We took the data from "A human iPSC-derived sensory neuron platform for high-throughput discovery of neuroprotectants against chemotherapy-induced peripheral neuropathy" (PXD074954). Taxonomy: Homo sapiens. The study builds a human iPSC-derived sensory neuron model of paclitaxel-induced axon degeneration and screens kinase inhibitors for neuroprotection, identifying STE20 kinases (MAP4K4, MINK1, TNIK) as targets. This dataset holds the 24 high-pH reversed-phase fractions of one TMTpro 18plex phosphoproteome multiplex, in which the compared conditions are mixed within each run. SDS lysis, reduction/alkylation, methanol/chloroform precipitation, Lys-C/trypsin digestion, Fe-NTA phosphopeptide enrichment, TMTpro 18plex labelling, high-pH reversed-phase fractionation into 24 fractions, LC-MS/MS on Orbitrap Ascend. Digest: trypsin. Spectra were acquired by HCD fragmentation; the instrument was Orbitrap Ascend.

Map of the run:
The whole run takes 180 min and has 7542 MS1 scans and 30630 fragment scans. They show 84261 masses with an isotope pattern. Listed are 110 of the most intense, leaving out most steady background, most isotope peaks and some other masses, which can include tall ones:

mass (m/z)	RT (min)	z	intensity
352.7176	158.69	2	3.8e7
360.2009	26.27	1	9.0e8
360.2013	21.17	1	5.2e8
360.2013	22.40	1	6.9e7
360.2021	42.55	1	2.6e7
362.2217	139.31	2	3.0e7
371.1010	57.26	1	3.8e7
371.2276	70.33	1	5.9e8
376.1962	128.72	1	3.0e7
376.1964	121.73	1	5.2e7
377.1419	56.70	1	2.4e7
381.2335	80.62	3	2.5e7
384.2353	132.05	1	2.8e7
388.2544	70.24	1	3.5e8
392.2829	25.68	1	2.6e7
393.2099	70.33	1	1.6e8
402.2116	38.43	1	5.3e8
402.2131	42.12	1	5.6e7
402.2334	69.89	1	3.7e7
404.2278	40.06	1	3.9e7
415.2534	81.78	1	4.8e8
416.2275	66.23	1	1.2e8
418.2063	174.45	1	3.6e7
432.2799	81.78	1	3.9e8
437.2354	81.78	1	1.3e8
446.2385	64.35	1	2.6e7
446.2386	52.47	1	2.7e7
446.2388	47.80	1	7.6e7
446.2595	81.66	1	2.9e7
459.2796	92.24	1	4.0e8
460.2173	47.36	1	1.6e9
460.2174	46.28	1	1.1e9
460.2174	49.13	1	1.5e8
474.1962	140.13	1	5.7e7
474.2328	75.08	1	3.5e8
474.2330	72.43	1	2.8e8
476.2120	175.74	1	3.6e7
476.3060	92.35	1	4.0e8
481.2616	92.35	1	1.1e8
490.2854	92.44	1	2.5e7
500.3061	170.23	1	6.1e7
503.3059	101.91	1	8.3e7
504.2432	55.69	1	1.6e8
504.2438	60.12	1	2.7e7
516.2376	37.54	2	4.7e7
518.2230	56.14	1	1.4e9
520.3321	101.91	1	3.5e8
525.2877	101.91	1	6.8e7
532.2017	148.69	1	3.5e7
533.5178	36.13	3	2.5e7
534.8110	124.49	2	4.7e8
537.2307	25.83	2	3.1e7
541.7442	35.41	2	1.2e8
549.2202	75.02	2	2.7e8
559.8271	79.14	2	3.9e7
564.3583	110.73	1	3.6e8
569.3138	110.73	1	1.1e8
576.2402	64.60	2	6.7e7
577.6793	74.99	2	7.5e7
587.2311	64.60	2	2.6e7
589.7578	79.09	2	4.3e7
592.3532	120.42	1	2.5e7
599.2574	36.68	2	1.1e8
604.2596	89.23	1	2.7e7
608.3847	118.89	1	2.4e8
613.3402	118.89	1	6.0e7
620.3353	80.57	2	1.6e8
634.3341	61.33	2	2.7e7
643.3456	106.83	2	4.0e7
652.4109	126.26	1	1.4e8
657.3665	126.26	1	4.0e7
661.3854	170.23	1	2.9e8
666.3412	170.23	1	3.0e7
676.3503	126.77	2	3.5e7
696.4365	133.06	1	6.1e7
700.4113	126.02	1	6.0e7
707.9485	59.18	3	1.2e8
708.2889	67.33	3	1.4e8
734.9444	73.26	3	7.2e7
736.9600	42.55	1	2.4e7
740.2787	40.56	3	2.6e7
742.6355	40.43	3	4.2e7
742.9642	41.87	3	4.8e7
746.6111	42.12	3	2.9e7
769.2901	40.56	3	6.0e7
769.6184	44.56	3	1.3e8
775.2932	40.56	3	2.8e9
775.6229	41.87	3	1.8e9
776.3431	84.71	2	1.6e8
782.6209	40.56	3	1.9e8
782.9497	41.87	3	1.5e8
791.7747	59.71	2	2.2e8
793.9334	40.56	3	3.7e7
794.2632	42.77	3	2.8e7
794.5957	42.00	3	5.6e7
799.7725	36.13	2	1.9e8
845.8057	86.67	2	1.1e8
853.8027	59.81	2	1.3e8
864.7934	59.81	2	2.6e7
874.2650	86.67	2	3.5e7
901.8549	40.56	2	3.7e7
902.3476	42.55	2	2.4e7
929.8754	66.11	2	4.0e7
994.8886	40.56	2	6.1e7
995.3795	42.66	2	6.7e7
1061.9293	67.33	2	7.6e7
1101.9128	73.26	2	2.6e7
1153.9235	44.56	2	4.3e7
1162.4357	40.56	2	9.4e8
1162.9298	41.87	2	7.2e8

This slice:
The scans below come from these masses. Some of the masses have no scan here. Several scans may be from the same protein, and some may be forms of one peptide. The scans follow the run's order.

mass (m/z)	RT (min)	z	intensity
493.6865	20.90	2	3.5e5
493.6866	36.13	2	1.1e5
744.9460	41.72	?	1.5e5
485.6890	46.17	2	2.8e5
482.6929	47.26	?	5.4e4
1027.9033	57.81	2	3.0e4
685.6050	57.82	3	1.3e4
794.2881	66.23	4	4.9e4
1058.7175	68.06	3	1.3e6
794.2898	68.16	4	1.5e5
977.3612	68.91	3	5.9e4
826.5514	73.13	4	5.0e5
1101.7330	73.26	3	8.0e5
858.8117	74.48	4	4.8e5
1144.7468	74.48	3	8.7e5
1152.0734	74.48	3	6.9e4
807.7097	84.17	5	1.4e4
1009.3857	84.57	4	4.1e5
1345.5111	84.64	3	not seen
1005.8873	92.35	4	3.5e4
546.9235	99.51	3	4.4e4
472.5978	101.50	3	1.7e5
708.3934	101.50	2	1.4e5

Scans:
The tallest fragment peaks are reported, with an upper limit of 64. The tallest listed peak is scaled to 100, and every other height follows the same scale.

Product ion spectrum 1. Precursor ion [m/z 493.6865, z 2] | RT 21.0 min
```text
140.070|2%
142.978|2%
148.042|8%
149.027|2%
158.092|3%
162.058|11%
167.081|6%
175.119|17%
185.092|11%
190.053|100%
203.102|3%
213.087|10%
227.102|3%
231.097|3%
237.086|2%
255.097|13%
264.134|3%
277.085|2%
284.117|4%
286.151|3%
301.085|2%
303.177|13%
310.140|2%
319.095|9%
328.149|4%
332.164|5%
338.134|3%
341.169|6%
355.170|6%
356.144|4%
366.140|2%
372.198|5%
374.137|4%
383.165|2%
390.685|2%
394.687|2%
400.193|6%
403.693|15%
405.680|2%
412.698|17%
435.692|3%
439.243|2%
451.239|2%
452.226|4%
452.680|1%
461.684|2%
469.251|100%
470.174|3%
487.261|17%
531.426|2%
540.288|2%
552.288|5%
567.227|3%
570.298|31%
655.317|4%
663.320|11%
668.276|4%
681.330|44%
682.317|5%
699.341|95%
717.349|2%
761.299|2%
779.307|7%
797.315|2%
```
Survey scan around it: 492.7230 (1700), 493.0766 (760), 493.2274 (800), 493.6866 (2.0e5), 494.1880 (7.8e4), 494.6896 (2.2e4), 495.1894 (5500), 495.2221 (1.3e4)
Matched peaks:
y(1) +R	175.119
y(2) +Q	303.177
y(3) +S(ph)	470.174
y(4) +P	567.227
y(4)²⁺	284.117
y(5) +T	668.276
y(6) +E	797.315
b(1) +(ac)-M(ox)	190.053
b(2) +E	319.095
y(1)-NH3	158.092
y(2)-NH3	286.151
y(3)-H3PO4	372.198
y(4)-H3PO4	469.251
y(5)-H3PO4	570.298
y(6)-H3PO4	699.341
y(6)-H2O	779.307
b(2)-CH4SO	255.097
b(2)-H2O	301.085
b(3)-CH4SO	356.144
a(1)	162.058
prec-CH4SO²⁺	461.684
internal ET-CO	203.102
internal ET-H2O	213.087
internal ET	231.097
internal ETP-H2O	310.140
internal ETP	328.149
Candidate peptides: {"(ac)-M(ox)ETPS(ph)QR": "very high"}

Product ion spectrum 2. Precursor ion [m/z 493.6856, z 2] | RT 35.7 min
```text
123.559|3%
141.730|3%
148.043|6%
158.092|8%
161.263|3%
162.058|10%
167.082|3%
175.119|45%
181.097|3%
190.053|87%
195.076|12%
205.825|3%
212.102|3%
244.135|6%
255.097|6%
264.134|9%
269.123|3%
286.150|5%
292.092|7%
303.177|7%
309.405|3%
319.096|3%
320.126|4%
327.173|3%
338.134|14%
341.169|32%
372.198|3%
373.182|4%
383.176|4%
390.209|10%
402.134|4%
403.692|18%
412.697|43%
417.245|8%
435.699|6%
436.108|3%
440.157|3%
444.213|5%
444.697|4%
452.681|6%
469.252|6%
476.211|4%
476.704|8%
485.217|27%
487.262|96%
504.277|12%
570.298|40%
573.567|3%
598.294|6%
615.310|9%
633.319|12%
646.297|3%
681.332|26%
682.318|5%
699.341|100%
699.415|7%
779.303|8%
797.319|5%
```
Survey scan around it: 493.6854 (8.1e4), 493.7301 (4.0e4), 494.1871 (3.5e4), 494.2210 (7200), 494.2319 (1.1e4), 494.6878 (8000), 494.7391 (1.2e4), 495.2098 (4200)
Same precursor as scan 1, but 15 min later. A modification may sit on another residue here, which would move the fragments between the two sites. Recurring here: scan 1's b(1), b(2), y(1), y(2) and y(6).
Matched peaks:
y(1) +R	175.119
y(2) +Q	303.177
y(3) +S	390.209
y(4) +P	487.262
y(4)²⁺	244.135
y(6) +ET(ph)	797.319
b(1) +(ac)-M(ox)	190.053
b(2) +E	319.096
y(1)-NH3	158.092
y(2)-NH3	286.150
y(3)-H2O	372.198
y(3)-NH3	373.182
y(4)-H2O	469.252
y(5)-H3PO4	570.298
y(6)-H3PO4	699.341
y(6)-H2O	779.303
b(2)-CH4SO	255.097
b(3)-H3PO4	402.134
b(3)-CH4SO	436.108
a(1)	162.058
prec-H3PO4²⁺	444.697
Candidate peptides: {"(ac)-M(ox)ET(ph)PSQR": "very high"}

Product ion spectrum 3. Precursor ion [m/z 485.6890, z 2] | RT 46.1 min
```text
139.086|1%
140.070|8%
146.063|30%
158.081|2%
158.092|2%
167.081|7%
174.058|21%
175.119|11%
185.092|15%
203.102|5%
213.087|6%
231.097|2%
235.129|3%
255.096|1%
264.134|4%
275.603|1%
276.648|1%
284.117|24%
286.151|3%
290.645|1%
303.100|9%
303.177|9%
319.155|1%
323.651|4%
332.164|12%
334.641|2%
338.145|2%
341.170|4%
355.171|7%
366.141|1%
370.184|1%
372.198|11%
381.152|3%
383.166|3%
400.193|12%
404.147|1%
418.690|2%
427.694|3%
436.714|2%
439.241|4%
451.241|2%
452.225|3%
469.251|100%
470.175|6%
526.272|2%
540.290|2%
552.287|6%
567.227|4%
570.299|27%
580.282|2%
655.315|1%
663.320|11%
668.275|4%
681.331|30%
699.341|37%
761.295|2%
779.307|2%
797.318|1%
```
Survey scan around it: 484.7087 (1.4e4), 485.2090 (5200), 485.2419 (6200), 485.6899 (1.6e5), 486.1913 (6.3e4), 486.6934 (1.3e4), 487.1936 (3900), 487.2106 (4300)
Against scan 2, this peptide measures about 15.99 Da lighter. Recurring here: that scan's y(1), y(2) and y(6). Moved by the same mass: that scan's b(1) to 174.058, b(2) to 303.100.
Matched peaks:
y(1) +R	175.119
y(2) +Q	303.177
y(3) +S(ph)	470.175
y(4) +P	567.227
y(4)²⁺	284.117
y(5) +T	668.275
y(5)²⁺	334.641
y(6) +E	797.318
b(1) +(ac)-M	174.058
b(2) +E	303.100
b(3) +T	404.147
y(1)-NH3	158.092
y(2)-NH3	286.151
y(3)-H3PO4	372.198
y(4)-H3PO4	469.251
y(4)-H3PO4²⁺	235.129
y(4)-NH3²⁺	275.603
y(5)-H3PO4	570.299
y(6)-H3PO4	699.341
y(6)-H2O	779.307
a(1)	146.063
internal ET-CO	203.102
internal ET-H2O	213.087
internal ET	231.097
Candidate peptides: {"(ac)-METPS(ph)QR": "very high"}

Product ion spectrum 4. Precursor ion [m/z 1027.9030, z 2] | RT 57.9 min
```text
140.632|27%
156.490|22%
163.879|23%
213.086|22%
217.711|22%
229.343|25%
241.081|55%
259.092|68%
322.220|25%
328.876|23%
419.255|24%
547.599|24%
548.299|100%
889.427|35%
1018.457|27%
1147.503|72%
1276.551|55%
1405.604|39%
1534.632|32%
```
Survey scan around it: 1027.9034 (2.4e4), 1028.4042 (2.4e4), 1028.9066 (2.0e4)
Matched peaks:
b(1) +(tmtpro)-N	419.255
b(2) +E	548.299
b(5) +PED	889.427
b(6) +E	1018.457
b(7) +E	1147.503
b(8) +E	1276.551
b(9) +E	1405.604
b(10) +E	1534.632
internal EE-H2O	241.081
internal EE	259.092
Candidate peptides: {"(tmtpro)-NEPEDEEEEEEEED": "very high"}

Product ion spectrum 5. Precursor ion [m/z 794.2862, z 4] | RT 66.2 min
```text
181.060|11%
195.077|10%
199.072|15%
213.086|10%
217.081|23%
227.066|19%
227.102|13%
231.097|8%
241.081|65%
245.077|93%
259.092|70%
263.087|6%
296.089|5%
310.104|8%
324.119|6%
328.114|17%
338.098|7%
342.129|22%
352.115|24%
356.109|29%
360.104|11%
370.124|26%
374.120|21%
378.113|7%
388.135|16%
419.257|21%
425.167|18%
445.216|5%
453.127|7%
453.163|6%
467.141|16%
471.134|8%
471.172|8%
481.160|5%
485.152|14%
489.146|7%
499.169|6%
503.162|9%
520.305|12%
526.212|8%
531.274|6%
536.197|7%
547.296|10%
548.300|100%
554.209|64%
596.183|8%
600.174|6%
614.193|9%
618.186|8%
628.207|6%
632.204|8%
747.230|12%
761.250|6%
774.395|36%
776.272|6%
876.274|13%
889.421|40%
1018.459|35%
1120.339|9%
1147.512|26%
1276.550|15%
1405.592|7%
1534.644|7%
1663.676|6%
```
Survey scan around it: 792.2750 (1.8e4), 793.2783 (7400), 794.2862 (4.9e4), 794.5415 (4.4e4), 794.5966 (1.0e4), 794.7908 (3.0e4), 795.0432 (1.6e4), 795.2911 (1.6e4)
Against scan 4, the neutral mass is about 1119.32 Da heavier. Shared peaks include scan 4's b(1), b(2), b(5), b(6), b(7), b(8), b(9) and b(10).
Matched peaks:
y(2) +ED	263.087
y(3) +D	378.113
b(1) +(tmtpro)-N	419.257
b(2) +E	548.300
b(4) +PE	774.395
b(5) +D	889.421
b(6) +E	1018.459
b(7) +E	1147.512
b(8) +E	1276.550
b(9) +E	1405.592
b(10) +E	1534.644
b(11) +E	1663.676
y(2)-H2O	245.077
y(3)-H2O	360.104
y(4)-H2O	489.146
y(5)-H2O	618.186
y(6)-H2O	747.230
y(7)-H2O	876.274
y(9)-H2O	1120.339
b(2)-NH3	531.274
a(2)	520.305
internal EP	227.102
internal EE-CO	231.097
internal EE-H2O	241.081
internal EE	259.092
internal PED-H2O	324.119
internal PED	342.129
internal EDE-H2O	356.109
internal EEE-H2O	370.124
internal EDE	374.120
internal EEE	388.135
internal EPED	471.172
internal EDEE	503.162
Candidate peptides: {"(tmtpro)-NEPEDEEEEEEEEDEDEEEEDED": "very high"}

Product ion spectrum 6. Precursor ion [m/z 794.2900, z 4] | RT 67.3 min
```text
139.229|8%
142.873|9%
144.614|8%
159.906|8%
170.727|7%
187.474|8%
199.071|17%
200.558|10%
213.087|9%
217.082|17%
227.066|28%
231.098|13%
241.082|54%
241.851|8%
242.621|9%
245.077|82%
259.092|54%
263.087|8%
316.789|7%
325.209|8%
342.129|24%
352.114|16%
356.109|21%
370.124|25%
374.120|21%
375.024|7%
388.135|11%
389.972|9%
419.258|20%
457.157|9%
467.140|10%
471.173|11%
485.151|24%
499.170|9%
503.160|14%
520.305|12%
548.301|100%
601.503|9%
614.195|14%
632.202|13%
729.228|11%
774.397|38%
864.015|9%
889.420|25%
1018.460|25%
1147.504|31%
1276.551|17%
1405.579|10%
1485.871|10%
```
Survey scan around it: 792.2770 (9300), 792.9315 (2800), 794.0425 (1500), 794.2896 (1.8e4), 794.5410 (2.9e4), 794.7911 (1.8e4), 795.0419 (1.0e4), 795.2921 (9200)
Same precursor as scan 5. Recurring here: that scan's b(2), b(4), b(5), b(6), b(7), b(8), b(9) and y(2).
Matched peaks:
y(2) +ED	263.087
b(1) +(tmtpro)-N	419.258
b(2) +E	548.301
b(4) +PE	774.397
b(5) +D	889.420
b(6) +E	1018.460
b(7) +E	1147.504
b(8) +E	1276.551
b(9) +E	1405.579
y(2)-H2O	245.077
a(2)	520.305
internal PED	342.129
internal EDE-H2O	356.109
internal EEE-H2O	370.124
internal EDE	374.120
internal EEE	388.135
internal EPED	471.173
internal EDEE	503.160
Candidate peptides: {"(tmtpro)-NEPEDEEEEEEEEDEDEEEEDED": "high"}

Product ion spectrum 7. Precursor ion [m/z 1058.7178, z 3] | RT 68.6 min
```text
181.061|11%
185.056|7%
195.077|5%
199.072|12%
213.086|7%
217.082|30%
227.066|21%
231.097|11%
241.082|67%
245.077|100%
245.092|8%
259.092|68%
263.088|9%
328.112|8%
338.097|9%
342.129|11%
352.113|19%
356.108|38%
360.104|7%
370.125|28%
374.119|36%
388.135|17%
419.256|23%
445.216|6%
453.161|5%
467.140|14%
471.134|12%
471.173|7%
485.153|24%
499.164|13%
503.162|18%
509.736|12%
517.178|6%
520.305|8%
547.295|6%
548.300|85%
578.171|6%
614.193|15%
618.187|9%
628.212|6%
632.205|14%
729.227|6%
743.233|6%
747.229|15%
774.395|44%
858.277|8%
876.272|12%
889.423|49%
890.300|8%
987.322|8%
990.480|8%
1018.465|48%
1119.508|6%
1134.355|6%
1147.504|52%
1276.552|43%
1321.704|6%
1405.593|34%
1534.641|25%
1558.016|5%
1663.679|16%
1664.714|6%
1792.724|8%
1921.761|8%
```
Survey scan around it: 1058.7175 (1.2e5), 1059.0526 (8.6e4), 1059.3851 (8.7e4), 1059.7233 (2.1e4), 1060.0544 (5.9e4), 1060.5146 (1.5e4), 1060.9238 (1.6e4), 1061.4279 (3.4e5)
The same neutral mass as scan 6, at another charge. The peaks in common include scan 6's b(2), b(4), b(5), b(6), b(7), b(8), b(9) and y(2).
Matched peaks:
y(2) +ED	263.088
b(1) +(tmtpro)-N	419.256
b(2) +E	548.300
b(4) +PE	774.395
b(5) +D	889.423
b(6) +E	1018.465
b(7) +E	1147.504
b(8) +E	1276.552
b(9) +E	1405.593
b(10) +E	1534.641
b(11) +E	1663.679
b(12) +E	1792.724
b(13) +E	1921.761
y(2)-H2O	245.077
y(3)-H2O	360.104
y(5)-H2O	618.187
y(6)-H2O	747.229
y(7)-H2O	876.272
a(2)	520.305
a(7)	1119.508
internal EE-CO	231.097
internal EE-H2O	241.082
internal EE	259.092
internal PED	342.129
internal EDE-H2O	356.108
internal EEE-H2O	370.125
internal EDE	374.119
internal EEE	388.135
internal EPED	471.173
internal EDEE	503.162
internal EEEE	517.178
Candidate peptides: {"(tmtpro)-NEPEDEEEEEEEEDEDEEEEDED": "very high"}

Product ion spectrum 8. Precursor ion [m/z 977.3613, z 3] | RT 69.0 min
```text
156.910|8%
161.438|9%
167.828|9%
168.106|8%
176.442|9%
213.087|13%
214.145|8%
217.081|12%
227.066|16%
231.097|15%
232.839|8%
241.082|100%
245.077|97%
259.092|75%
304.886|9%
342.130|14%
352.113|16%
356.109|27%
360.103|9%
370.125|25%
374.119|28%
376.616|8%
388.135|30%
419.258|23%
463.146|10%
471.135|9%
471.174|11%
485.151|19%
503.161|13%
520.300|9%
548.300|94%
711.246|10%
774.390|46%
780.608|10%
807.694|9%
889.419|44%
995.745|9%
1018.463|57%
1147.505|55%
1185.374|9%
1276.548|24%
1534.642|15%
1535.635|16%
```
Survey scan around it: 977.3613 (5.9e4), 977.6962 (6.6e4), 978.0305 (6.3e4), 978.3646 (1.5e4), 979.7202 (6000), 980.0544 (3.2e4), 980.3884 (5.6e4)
Relative to scan 5, this peptide measures about 244.05 Da lighter. Shared peaks include that scan's b(1), b(2), b(4), b(5), b(6), b(7), b(8) and b(10).
Matched peaks:
b(1) +(tmtpro)-N	419.258
b(2) +E	548.300
b(4) +PE	774.390
b(5) +D	889.419
b(6) +E	1018.463
b(7) +E	1147.505
b(8) +E	1276.548
b(10) +EE	1534.642
y(2)-H2O	245.077
y(3)-H2O	374.119
y(4)-H2O	503.161
a(2)	520.300
internal EE-CO	231.097
internal EE-H2O	241.082
internal EE	259.092
internal PED	342.130
internal DED	360.103
internal EEE-H2O	370.125
internal EEE	388.135
internal EPED	471.174
b(10) 13C	1535.635
Candidate peptides: {"(tmtpro)-NEPEDEEEEEEEEDEDEEEED": "high"}

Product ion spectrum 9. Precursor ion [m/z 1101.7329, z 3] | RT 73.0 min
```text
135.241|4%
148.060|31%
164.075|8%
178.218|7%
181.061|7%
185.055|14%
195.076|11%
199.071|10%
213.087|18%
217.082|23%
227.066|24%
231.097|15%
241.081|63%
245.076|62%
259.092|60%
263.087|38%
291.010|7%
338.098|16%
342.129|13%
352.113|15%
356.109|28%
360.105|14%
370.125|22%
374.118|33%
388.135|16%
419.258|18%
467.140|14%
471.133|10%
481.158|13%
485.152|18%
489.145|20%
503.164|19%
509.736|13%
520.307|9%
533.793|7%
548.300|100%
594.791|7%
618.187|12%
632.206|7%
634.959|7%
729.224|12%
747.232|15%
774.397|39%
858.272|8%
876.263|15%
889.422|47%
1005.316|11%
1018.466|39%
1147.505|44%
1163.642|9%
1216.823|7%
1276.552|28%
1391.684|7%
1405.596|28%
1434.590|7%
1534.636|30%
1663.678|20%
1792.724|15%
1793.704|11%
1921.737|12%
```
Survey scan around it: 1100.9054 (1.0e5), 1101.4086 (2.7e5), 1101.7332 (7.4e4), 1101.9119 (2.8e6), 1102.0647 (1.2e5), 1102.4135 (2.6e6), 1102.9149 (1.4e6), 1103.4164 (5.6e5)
Relative to scan 7, the neutral mass is about 129.05 Da heavier. Recurring here: scan 7's b(5), b(6), b(7), b(8), b(9), b(10), b(11) and b(12).
Matched peaks:
y(1) +E	148.060
y(2) +D	263.087
b(1) +(tmtpro)-N	419.258
b(2) +E	548.300
b(4) +PE	774.397
b(5) +D	889.422
b(6) +E	1018.466
b(7) +E	1147.505
b(8) +E	1276.552
b(9) +E	1405.596
b(10) +E	1534.636
b(11) +E	1663.678
b(12) +E	1792.724
y(2)-H2O	245.076
y(3)-H2O	374.118
y(4)-H2O	489.145
y(5)-H2O	618.187
y(6)-H2O	747.232
y(8)-H2O	1005.316
a(2)	520.307
internal EE-CO	231.097
internal EE-H2O	241.081
internal EE	259.092
internal PED	342.129
internal DED	360.105
internal EEE-H2O	370.125
internal EEE	388.135
internal EDEE	503.164
Candidate peptides: {"(tmtpro)-NEPEDEEEEEEEEDEDEEEEDEDE": "very high"}

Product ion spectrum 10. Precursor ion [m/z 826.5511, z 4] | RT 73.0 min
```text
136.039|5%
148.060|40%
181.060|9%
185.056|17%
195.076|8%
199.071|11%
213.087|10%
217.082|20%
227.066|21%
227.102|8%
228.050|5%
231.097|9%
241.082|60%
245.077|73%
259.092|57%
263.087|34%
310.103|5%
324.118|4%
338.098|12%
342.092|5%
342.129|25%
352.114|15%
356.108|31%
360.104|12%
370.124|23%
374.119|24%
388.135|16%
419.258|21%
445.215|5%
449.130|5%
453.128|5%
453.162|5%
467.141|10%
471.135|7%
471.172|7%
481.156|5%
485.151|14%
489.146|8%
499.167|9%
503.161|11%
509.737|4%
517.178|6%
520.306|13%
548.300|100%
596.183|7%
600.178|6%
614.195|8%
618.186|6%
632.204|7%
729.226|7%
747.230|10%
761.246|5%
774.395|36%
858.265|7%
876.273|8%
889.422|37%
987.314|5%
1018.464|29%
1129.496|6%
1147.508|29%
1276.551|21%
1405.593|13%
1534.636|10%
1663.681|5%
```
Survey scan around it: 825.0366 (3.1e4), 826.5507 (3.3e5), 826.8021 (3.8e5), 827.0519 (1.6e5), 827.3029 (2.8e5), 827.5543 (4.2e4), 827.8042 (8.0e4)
Same neutral mass as scan 9, in a different charge state and at about the same time. Recurring here: scan 9's b(6), b(7), b(8), b(9), b(10), b(11), y(1) and y(2).
Matched peaks:
y(1) +E	148.060
y(2) +D	263.087
b(1) +(tmtpro)-N	419.258
b(2) +E	548.300
b(4) +PE	774.395
b(5) +D	889.422
b(6) +E	1018.464
b(7) +E	1147.508
b(8) +E	1276.551
b(9) +E	1405.593
b(10) +E	1534.636
b(11) +E	1663.681
y(2)-H2O	245.077
y(3)-H2O	374.119
y(4)-H2O	489.146
y(5)-H2O	618.186
y(6)-H2O	747.230
y(7)-H2O	876.273
b(7)-H2O	1129.496
a(2)	520.306
internal EP	227.102
internal EE-CO	231.097
internal EE-H2O	241.082
internal EE	259.092
internal PED-H2O	324.118
internal DED-H2O	342.092
internal PED	342.129
internal DED	360.104
internal EEE-H2O	370.124
internal EEE	388.135
internal EPED	471.172
internal EDEE	503.161
internal EEEE	517.178
Candidate peptides: {"(tmtpro)-NEPEDEEEEEEEEDEDEEEEDEDE": "very high"}

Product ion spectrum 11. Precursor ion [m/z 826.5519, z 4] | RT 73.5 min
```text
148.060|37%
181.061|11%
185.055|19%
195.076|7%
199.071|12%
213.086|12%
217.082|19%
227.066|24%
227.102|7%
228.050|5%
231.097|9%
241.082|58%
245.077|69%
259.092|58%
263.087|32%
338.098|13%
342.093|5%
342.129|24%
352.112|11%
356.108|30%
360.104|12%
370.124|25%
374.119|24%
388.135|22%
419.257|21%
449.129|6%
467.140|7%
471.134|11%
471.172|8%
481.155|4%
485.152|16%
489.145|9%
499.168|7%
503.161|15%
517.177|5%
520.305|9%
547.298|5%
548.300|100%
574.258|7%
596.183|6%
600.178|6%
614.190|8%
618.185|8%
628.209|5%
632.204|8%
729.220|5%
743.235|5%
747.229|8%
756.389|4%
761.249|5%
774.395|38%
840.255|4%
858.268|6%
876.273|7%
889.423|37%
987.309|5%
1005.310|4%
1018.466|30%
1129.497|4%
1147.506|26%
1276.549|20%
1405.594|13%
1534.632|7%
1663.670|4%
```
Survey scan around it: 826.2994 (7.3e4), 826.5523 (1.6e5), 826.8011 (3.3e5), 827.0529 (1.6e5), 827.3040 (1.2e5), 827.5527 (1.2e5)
Same neutral mass as scan 9, at another charge. Shared peaks include that scan's b(6), b(7), b(8), b(9), b(10), b(11), y(1) and y(2).
Matched peaks:
y(1) +E	148.060
y(2) +D	263.087
b(1) +(tmtpro)-N	419.257
b(2) +E	548.300
b(4) +PE	774.395
b(5) +D	889.423
b(6) +E	1018.466
b(7) +E	1147.506
b(8) +E	1276.549
b(9) +E	1405.594
b(10) +E	1534.632
b(11) +E	1663.670
y(2)-H2O	245.077
y(3)-H2O	374.119
y(4)-H2O	489.145
y(5)-H2O	618.185
y(6)-H2O	747.229
y(7)-H2O	876.273
y(8)-H2O	1005.310
b(4)-H2O	756.389
b(7)-H2O	1129.497
a(2)	520.305
internal EP	227.102
internal EE-CO	231.097
internal EE-H2O	241.082
internal EE	259.092
internal DED-H2O	342.093
internal PED	342.129
internal DED	360.104
internal EEE-H2O	370.124
internal EEE	388.135
internal EPED	471.172
internal EDEE	503.161
internal EEEE	517.177
Candidate peptides: {"(tmtpro)-NEPEDEEEEEEEEDEDEEEEDEDE": "very high"}

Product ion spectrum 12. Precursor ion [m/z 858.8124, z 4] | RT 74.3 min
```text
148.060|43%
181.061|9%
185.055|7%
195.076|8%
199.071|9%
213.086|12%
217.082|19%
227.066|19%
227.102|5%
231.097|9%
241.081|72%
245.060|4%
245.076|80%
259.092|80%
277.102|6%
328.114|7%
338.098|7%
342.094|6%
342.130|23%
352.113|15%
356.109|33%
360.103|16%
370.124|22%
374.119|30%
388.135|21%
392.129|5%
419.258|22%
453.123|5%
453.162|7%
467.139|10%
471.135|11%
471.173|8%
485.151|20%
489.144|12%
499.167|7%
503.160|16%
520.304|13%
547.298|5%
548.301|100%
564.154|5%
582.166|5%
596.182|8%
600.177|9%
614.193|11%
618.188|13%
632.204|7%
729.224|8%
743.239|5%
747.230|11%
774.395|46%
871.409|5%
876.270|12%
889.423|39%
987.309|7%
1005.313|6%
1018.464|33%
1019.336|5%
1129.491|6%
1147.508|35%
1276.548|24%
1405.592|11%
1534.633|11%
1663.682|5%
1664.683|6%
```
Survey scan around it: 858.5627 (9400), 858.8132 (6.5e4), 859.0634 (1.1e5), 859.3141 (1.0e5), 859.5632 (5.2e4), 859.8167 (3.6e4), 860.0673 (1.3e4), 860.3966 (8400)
Against scan 11, the neutral mass is about 129.04 Da heavier. Shared peaks include that scan's b(5), b(6), b(7), b(8), b(9), b(10), b(11) and y(1). Moved by the same mass: that scan's y(2) to 392.129 (y(3) here).
Matched peaks:
y(1) +E	148.060
y(2) +E	277.102
y(3) +D	392.129
b(1) +(tmtpro)-N	419.258
b(2) +E	548.301
b(4) +PE	774.395
b(5) +D	889.423
b(6) +E	1018.464
b(7) +E	1147.508
b(8) +E	1276.548
b(9) +E	1405.592
b(10) +E	1534.633
b(11) +E	1663.682
y(2)-H2O	259.092
y(3)-H2O	374.119
y(4)-H2O	503.160
y(5)-H2O	618.188
y(6)-H2O	747.230
y(7)-H2O	876.270
y(8)-H2O	1005.313
b(5)-H2O	871.409
b(7)-H2O	1129.491
a(2)	520.304
internal ED-CO	217.082
internal ED-H2O	227.066
internal EP	227.102
internal ED	245.076
internal DED-H2O	342.094
internal PED	342.130
internal DED	360.103
internal EEE-H2O	370.124
internal EEE	388.135
internal EPED	471.173
internal EDED	489.144
b(11) 13C	1664.683
Candidate peptides: {"(tmtpro)-NEPEDEEEEEEEEDEDEEEEDEDEE": "very high"}

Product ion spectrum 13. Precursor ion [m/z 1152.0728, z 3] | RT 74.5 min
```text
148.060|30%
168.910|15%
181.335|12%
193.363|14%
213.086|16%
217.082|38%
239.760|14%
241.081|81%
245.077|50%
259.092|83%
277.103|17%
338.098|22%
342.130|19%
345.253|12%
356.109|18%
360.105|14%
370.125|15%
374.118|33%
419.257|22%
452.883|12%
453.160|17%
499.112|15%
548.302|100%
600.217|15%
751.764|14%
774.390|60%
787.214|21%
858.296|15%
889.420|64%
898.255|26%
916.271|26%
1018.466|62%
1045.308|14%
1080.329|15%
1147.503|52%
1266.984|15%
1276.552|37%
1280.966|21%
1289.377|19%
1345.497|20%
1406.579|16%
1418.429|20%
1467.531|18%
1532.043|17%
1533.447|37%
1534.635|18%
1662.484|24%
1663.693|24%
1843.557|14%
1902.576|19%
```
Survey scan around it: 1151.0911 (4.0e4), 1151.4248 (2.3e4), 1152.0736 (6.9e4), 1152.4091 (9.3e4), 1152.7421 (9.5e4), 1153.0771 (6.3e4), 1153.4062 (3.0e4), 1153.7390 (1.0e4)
Matched peaks: -
Candidate peptides: unknown

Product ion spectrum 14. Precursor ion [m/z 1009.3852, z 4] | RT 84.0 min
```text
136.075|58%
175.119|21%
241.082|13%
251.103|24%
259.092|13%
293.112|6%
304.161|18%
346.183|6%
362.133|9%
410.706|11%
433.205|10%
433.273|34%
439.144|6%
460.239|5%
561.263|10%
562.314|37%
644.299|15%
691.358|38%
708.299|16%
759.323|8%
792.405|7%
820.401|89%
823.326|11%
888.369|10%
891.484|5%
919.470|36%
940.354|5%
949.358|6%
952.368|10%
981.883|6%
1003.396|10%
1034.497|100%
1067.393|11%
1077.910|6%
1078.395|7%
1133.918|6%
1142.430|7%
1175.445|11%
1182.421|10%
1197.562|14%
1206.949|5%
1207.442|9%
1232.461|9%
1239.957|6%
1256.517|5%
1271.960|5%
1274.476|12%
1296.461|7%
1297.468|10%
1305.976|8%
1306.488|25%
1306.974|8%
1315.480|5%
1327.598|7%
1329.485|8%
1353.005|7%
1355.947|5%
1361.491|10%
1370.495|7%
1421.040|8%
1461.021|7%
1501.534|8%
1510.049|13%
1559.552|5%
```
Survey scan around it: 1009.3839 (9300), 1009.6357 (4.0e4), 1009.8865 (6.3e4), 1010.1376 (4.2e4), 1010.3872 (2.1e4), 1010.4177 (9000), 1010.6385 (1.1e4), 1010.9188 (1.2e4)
Matched peaks:
y(1) +R	175.119
y(2) +E	304.161
y(3) +E	433.205
y(4) +Q	561.263
y(5) +M(ox)	708.299
y(6) +D	823.326
y(7) +E	952.368
y(8) +D	1067.393
y(9) +D	1182.421
y(10) +N	1296.461
y(17)²⁺	1077.910
y(18)²⁺ +E	1142.430
y(19)²⁺ +E	1206.949
b(1) +(tmtpro)-Q	433.273
b(2) +E	562.314
b(3) +E	691.358
b(4) +E	820.401
b(5) +V	919.470
b(6) +D	1034.497
b(7) +Y	1197.562
y(5)-CH4SO	644.299
y(6)-CH4SO	759.323
y(7)-CH4SO	888.369
y(8)-CH4SO	1003.396
y(10)-CH4SO	1232.461
y(15)-NH3²⁺	940.354
y(18)-NH3²⁺	1133.918
y(21)-H3PO4²⁺	1305.976
y(22)-H3PO4²⁺	1370.495
b(18)-H3PO4²⁺	1256.517
a(4)	792.405
internal EE-H2O	241.082
internal EE	259.092
internal YE	293.112
immonium Y	136.075
y(19)²⁺ 13C	1207.442
y(10) 13C	1297.468
Candidate peptides: {"(tmtpro)-QEEEVDYES(ph)EEEEEREGEENDDEDM(ox)QEER": "very high"}

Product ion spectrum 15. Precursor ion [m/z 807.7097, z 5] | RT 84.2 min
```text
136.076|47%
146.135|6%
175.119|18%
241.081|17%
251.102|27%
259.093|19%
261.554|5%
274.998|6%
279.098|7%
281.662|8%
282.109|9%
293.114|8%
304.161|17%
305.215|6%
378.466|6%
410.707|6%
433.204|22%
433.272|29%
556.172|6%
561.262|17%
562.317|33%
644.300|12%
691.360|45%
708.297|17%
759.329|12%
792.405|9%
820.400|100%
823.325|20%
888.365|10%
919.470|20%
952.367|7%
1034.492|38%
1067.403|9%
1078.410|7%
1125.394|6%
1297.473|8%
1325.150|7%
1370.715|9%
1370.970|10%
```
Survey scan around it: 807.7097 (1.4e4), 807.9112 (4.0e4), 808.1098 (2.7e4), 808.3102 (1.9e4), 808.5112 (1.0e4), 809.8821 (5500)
The same neutral mass as scan 14, at another charge and at about the same time. Recurring here: that scan's y(1), y(2), y(3), y(4), y(5), y(6), y(7) and y(8).
Matched peaks:
y(1) +R	175.119
y(2) +E	304.161
y(3) +E	433.204
y(4) +Q	561.262
y(5) +M(ox)	708.297
y(6) +D	823.325
y(7) +E	952.367
y(8) +D	1067.403
b(1) +(tmtpro)-Q	433.272
b(2) +E	562.317
b(3) +E	691.360
b(4) +E	820.400
b(5) +V	919.470
b(6) +D	1034.492
y(5)-CH4SO	644.300
y(6)-CH4SO	759.329
y(7)-CH4SO	888.365
a(4)	792.405
internal EE-H2O	241.081
internal DY-CO	251.102
internal EE	259.093
internal DY	279.098
internal YE	293.114
immonium Y	136.076
whole tag	305.215
Candidate peptides: {"(tmtpro)-QEEEVDYES(ph)EEEEEREGEENDDEDM(ox)QEER": "high"}

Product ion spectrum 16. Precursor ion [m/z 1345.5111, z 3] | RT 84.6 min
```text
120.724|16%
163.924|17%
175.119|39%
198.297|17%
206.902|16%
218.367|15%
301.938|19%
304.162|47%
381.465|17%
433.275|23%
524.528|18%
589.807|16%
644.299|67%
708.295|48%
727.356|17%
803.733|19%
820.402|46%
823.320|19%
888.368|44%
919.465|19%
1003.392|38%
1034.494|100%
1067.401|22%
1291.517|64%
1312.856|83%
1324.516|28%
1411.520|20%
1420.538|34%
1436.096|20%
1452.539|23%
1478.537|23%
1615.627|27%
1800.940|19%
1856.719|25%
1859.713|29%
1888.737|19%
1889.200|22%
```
Same neutral mass as scan 14, at another charge. Shared peaks include scan 14's b(4), b(5), b(6), y(1), y(2), y(5), y(6) and y(8).
Matched peaks:
y(1) +R	175.119
y(2) +E	304.162
y(5) +M(ox)QE	708.295
y(6) +D	823.320
y(8) +DE	1067.401
b(1) +(tmtpro)-Q	433.275
b(4) +EEE	820.402
b(5) +V	919.465
b(6) +D	1034.494
y(5)-CH4SO	644.299
y(7)-CH4SO	888.368
y(8)-CH4SO	1003.392
prec-H3PO4³⁺	1312.856
Candidate peptides: {"(tmtpro)-QEEEVDYES(ph)EEEEEREGEENDDEDM(ox)QEER": "moderate", "(tmtpro)-QEEEVDY(ph)ESEEEEEREGEENDDEDM(ox)QEER": "very low"}

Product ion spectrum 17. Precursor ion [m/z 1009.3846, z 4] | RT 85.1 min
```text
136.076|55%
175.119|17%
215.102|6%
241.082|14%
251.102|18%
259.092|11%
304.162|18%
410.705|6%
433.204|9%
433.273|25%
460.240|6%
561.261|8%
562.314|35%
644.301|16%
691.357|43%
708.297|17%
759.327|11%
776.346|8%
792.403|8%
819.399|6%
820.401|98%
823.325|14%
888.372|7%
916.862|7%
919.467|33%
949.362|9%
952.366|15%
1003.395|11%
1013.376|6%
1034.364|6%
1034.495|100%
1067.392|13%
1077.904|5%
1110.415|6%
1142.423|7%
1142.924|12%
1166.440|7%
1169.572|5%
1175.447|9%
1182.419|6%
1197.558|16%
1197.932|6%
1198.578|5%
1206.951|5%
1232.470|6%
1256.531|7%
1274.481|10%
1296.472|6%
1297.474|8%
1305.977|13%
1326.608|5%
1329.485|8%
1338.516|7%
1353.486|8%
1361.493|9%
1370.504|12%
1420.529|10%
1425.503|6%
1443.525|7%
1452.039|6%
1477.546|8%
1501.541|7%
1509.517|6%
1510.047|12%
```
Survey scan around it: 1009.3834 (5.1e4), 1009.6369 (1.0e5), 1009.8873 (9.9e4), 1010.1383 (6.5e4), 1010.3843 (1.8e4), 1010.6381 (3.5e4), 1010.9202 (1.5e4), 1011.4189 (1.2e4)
The same precursor as scan 14. Recurring here: scan 14's y(6), y(7), y(8), y(9), y(10), y(17)²⁺, y(18)²⁺ and y(19)²⁺.
Matched peaks:
y(1) +R	175.119
y(2) +E	304.162
y(3) +E	433.204
y(4) +Q	561.261
y(5) +M(ox)	708.297
y(6) +D	823.325
y(7) +E	952.366
y(8) +D	1067.392
y(9) +D	1182.419
y(10) +N	1296.472
y(11) +E	1425.503
y(16)²⁺	1013.376
y(17)²⁺ +E	1077.904
y(18)²⁺ +E	1142.423
y(19)²⁺ +E	1206.951
b(1) +(tmtpro)-Q	433.273
b(2) +E	562.314
b(3) +E	691.357
b(4) +E	820.401
b(5) +V	919.467
b(6) +D	1034.495
b(7) +Y	1197.558
b(8) +E	1326.608
y(5)-CH4SO	644.301
y(6)-CH4SO	759.327
y(7)-CH4SO	888.372
y(8)-CH4SO	1003.395
y(19)-H2O²⁺	1197.932
y(21)-H3PO4²⁺	1305.977
y(22)-H3PO4²⁺	1370.504
y(23)-H3PO4²⁺	1452.039
b(17)-NH3²⁺	1232.470
b(18)-H3PO4²⁺	1256.531
a(4)	792.403
internal VD	215.102
internal EE-H2O	241.082
internal EE	259.092
immonium Y	136.076
y(18)²⁺ 13C	1142.924
y(10) 13C	1297.474
Candidate peptides: {"(tmtpro)-QEEEVDYES(ph)EEEEEREGEENDDEDM(ox)QEER": "very high"}

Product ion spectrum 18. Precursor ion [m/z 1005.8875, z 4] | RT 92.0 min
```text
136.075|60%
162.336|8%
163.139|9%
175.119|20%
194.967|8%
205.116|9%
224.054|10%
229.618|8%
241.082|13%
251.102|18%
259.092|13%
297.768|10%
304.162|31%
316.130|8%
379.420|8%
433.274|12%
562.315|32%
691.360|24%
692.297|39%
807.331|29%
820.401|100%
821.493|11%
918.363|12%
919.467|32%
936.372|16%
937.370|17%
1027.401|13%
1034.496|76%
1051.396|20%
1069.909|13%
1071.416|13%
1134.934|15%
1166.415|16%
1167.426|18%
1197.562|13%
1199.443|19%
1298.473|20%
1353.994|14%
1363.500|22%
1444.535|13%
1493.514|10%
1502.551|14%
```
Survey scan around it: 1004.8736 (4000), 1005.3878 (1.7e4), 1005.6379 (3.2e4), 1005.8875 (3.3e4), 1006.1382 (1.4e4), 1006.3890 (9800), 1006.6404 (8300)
Matched peaks:
y(1) +R	175.119
y(2) +E	304.162
y(5) +MQE	692.297
y(6) +D	807.331
y(7) +E	936.372
y(8) +D	1051.396
y(9) +D	1166.415
y(19)²⁺	1199.443
y(23)²⁺	1493.514
b(1) +(tmtpro)-Q	433.274
b(2) +E	562.315
b(3) +E	691.360
b(4) +E	820.401
b(5) +V	919.467
b(6) +D	1034.496
b(7) +Y	1197.562
y(7)-H2O	918.363
y(21)-H3PO4²⁺	1298.473
y(23)-H3PO4²⁺	1444.535
internal EE-H2O	241.082
internal EE	259.092
immonium Y	136.075
y(7) 13C	937.370
y(9) 13C	1167.426
Candidate peptides: {"(tmtpro)-QEEEVDYES(ph)EEEEEREGEEN(deam)DDEDMQEER at M+1": "moderate", "(tmtpro)-QEEEVDYES(ph)EEEEEREGEENDDEDMQEER at M+2": "very low"}

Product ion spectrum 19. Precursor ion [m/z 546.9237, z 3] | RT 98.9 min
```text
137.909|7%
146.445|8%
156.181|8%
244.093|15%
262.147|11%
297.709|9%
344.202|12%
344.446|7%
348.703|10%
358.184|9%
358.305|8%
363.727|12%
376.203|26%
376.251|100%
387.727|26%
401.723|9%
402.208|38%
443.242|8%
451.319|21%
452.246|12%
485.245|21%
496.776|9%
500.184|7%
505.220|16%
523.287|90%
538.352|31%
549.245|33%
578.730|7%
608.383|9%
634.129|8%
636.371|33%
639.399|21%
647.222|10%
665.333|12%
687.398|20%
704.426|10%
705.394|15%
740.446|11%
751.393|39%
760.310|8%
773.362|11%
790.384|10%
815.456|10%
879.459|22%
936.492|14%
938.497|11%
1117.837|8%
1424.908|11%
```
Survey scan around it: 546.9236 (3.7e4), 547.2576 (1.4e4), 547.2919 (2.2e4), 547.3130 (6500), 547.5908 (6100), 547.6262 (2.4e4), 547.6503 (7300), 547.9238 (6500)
Matched peaks:
y(4)	500.184
y(5) +M(ox)	647.222
y(6) +L	760.310
b(1) +(tmtpro)-A	376.251
b(2) +M(ox)	523.287
b(3) +L	636.371
b(4) +D	751.393
b(5) +Q	879.459
y(4)-H3PO4	402.208
y(5)-H3PO4	549.245
y(7)-H3PO4	790.384
b(4)-CH4SO	687.398
b(5)-CH4SO	815.456
a(3)	608.383
internal DQ	244.093
Candidate peptides: {"(tmtpro)-AM(ox)LDQLM(ox)GTS(ph)R": "moderate", "(tmtpro)-AM(ox)LDQLM(ox)GT(ph)SR": "very low"}

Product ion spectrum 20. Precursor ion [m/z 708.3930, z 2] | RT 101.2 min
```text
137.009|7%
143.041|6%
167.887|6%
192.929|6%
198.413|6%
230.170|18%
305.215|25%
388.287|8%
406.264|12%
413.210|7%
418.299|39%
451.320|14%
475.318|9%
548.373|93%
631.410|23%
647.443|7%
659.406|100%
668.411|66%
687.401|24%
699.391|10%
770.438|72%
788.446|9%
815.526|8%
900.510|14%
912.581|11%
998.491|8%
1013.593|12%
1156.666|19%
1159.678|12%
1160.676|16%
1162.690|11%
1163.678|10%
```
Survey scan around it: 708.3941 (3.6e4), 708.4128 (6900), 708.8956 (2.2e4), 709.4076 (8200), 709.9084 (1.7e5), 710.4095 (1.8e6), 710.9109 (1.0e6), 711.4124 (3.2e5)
Matched peaks:
y(1) +K(tmtpro)	451.320
y(2) +P	548.373
y(6)	998.491
b(1) +(tmtpro)-L	418.299
b(2) +G	475.318
b(4) +PD	687.401
y(3)-H3PO4	631.410
y(6)-H3PO4	900.510
b(5)-H3PO4	770.438
prec-H3PO4²⁺	659.406
prec-H2O²⁺	699.391
whole tag	305.215
Candidate peptides: {"(tmtpro)-LGPDT(ph)PK(tmtpro)": "very high"}

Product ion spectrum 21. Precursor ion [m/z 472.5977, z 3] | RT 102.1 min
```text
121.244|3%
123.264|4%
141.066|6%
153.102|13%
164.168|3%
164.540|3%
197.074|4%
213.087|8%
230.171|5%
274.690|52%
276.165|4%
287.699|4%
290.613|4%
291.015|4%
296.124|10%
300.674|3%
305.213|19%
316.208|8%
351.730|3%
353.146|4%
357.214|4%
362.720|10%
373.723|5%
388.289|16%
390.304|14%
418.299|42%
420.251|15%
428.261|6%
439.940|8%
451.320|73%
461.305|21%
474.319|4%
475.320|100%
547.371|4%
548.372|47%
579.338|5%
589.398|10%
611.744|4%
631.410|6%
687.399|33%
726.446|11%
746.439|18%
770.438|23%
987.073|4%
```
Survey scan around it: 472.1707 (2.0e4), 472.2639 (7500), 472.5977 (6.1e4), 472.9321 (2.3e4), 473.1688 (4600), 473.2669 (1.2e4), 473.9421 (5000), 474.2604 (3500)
Same neutral mass as scan 20, at another charge. Shared peaks include scan 20's b(1), b(2), b(4), y(1) and y(2).
Matched peaks:
y(1) +K(tmtpro)	451.320
y(2) +P	548.372
y(2)²⁺	274.690
b(1) +(tmtpro)-L	418.299
b(2) +G	475.320
b(4) +PD	687.399
y(3)-H3PO4	631.410
y(3)-H3PO4²⁺	316.208
y(4)-H3PO4	746.439
y(4)-H3PO4²⁺	373.723
b(5)-H3PO4	770.438
a(1)	390.304
prec-H3PO4³⁺	439.940
internal PD	213.087
whole tag	305.213
Candidate peptides: {"(tmtpro)-LGPDT(ph)PK(tmtpro)": "very high"}

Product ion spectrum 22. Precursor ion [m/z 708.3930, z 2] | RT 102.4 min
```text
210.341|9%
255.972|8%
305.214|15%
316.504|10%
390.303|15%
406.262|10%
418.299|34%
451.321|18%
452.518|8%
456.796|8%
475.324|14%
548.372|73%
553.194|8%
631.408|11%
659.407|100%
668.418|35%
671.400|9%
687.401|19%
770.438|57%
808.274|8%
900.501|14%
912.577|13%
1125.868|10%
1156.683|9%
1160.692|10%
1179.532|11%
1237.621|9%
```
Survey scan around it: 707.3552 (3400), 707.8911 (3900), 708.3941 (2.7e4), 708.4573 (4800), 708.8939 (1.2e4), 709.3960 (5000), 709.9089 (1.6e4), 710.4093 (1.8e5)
The same precursor as scan 20. Shared peaks include that scan's b(1), b(2), b(4), y(1) and y(2).
Matched peaks:
y(1) +K(tmtpro)	451.321
y(2) +P	548.372
b(1) +(tmtpro)-L	418.299
b(2) +G	475.324
b(4) +PD	687.401
y(3)-H3PO4	631.408
b(5)-H3PO4	770.438
a(1)	390.303
prec-H3PO4²⁺	659.407
whole tag	305.214
Candidate peptides: {"(tmtpro)-LGPDT(ph)PK(tmtpro)": "very high"}

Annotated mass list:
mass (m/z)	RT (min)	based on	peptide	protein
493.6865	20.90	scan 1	(ac)-M(ox)ETPS(ph)QR	LMNA
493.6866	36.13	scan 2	(ac)-M(ox)ET(ph)PSQR	LMNA
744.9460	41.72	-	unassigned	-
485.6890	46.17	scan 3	(ac)-METPS(ph)QR	LMNA
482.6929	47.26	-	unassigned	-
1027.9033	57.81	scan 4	(tmtpro)-NEPEDEEEEEEEED	HMGB2
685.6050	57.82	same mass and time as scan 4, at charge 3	(tmtpro)-NEPEDEEEEEEEED	HMGB2
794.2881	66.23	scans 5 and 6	(tmtpro)-NEPEDEEEEEEEEDEDEEEEDED	HMGB2
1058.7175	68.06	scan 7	(tmtpro)-NEPEDEEEEEEEEDEDEEEEDED	HMGB2
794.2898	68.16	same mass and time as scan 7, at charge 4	(tmtpro)-NEPEDEEEEEEEEDEDEEEEDED	HMGB2
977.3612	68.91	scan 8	(tmtpro)-NEPEDEEEEEEEEDEDEEEED	HMGB2
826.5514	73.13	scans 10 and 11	(tmtpro)-NEPEDEEEEEEEEDEDEEEEDEDE	HMGB2
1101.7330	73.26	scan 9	(tmtpro)-NEPEDEEEEEEEEDEDEEEEDEDE	HMGB2
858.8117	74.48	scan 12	(tmtpro)-NEPEDEEEEEEEEDEDEEEEDEDEE	HMGB2
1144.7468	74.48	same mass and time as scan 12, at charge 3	(tmtpro)-NEPEDEEEEEEEEDEDEEEEDEDEE	HMGB2
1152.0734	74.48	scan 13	unassigned	-
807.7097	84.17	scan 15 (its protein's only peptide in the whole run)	(tmtpro)-QEEEVDYES(ph)EEEEEREGEENDDEDM(ox)QEER	POLR1A (rests on one peptide)
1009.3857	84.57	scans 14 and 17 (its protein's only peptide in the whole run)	(tmtpro)-QEEEVDYES(ph)EEEEEREGEENDDEDM(ox)QEER	POLR1A (rests on one peptide)
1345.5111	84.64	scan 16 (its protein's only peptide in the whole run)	(tmtpro)-QEEEVDYES(ph)EEEEEREGEENDDEDM(ox)QEER (site uncertain)	POLR1A (rests on one peptide)
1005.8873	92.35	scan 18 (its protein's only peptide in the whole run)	(tmtpro)-QEEEVDYES(ph)EEEEEREGEEN(deam)DDEDMQEER at M+1 (uncertain)	POLR1A (rests on one peptide)
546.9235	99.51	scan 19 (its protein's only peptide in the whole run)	(tmtpro)-AM(ox)LDQLM(ox)GTS(ph)R (site uncertain)	LUC7L2 (rests on one peptide)
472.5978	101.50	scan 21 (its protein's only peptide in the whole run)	(tmtpro)-LGPDT(ph)PK(tmtpro)	TSC1 (rests on one peptide)
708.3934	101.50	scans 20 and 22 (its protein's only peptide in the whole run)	(tmtpro)-LGPDT(ph)PK(tmtpro)	TSC1 (rests on one peptide)

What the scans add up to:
- Scans 4, 5, 6, 7, 8, 9, 10, 11 and 12: 5 peptides of High mobility group protein B2 (HMGB2, P26583). These scans cover residues 185-209 of its 209 residues.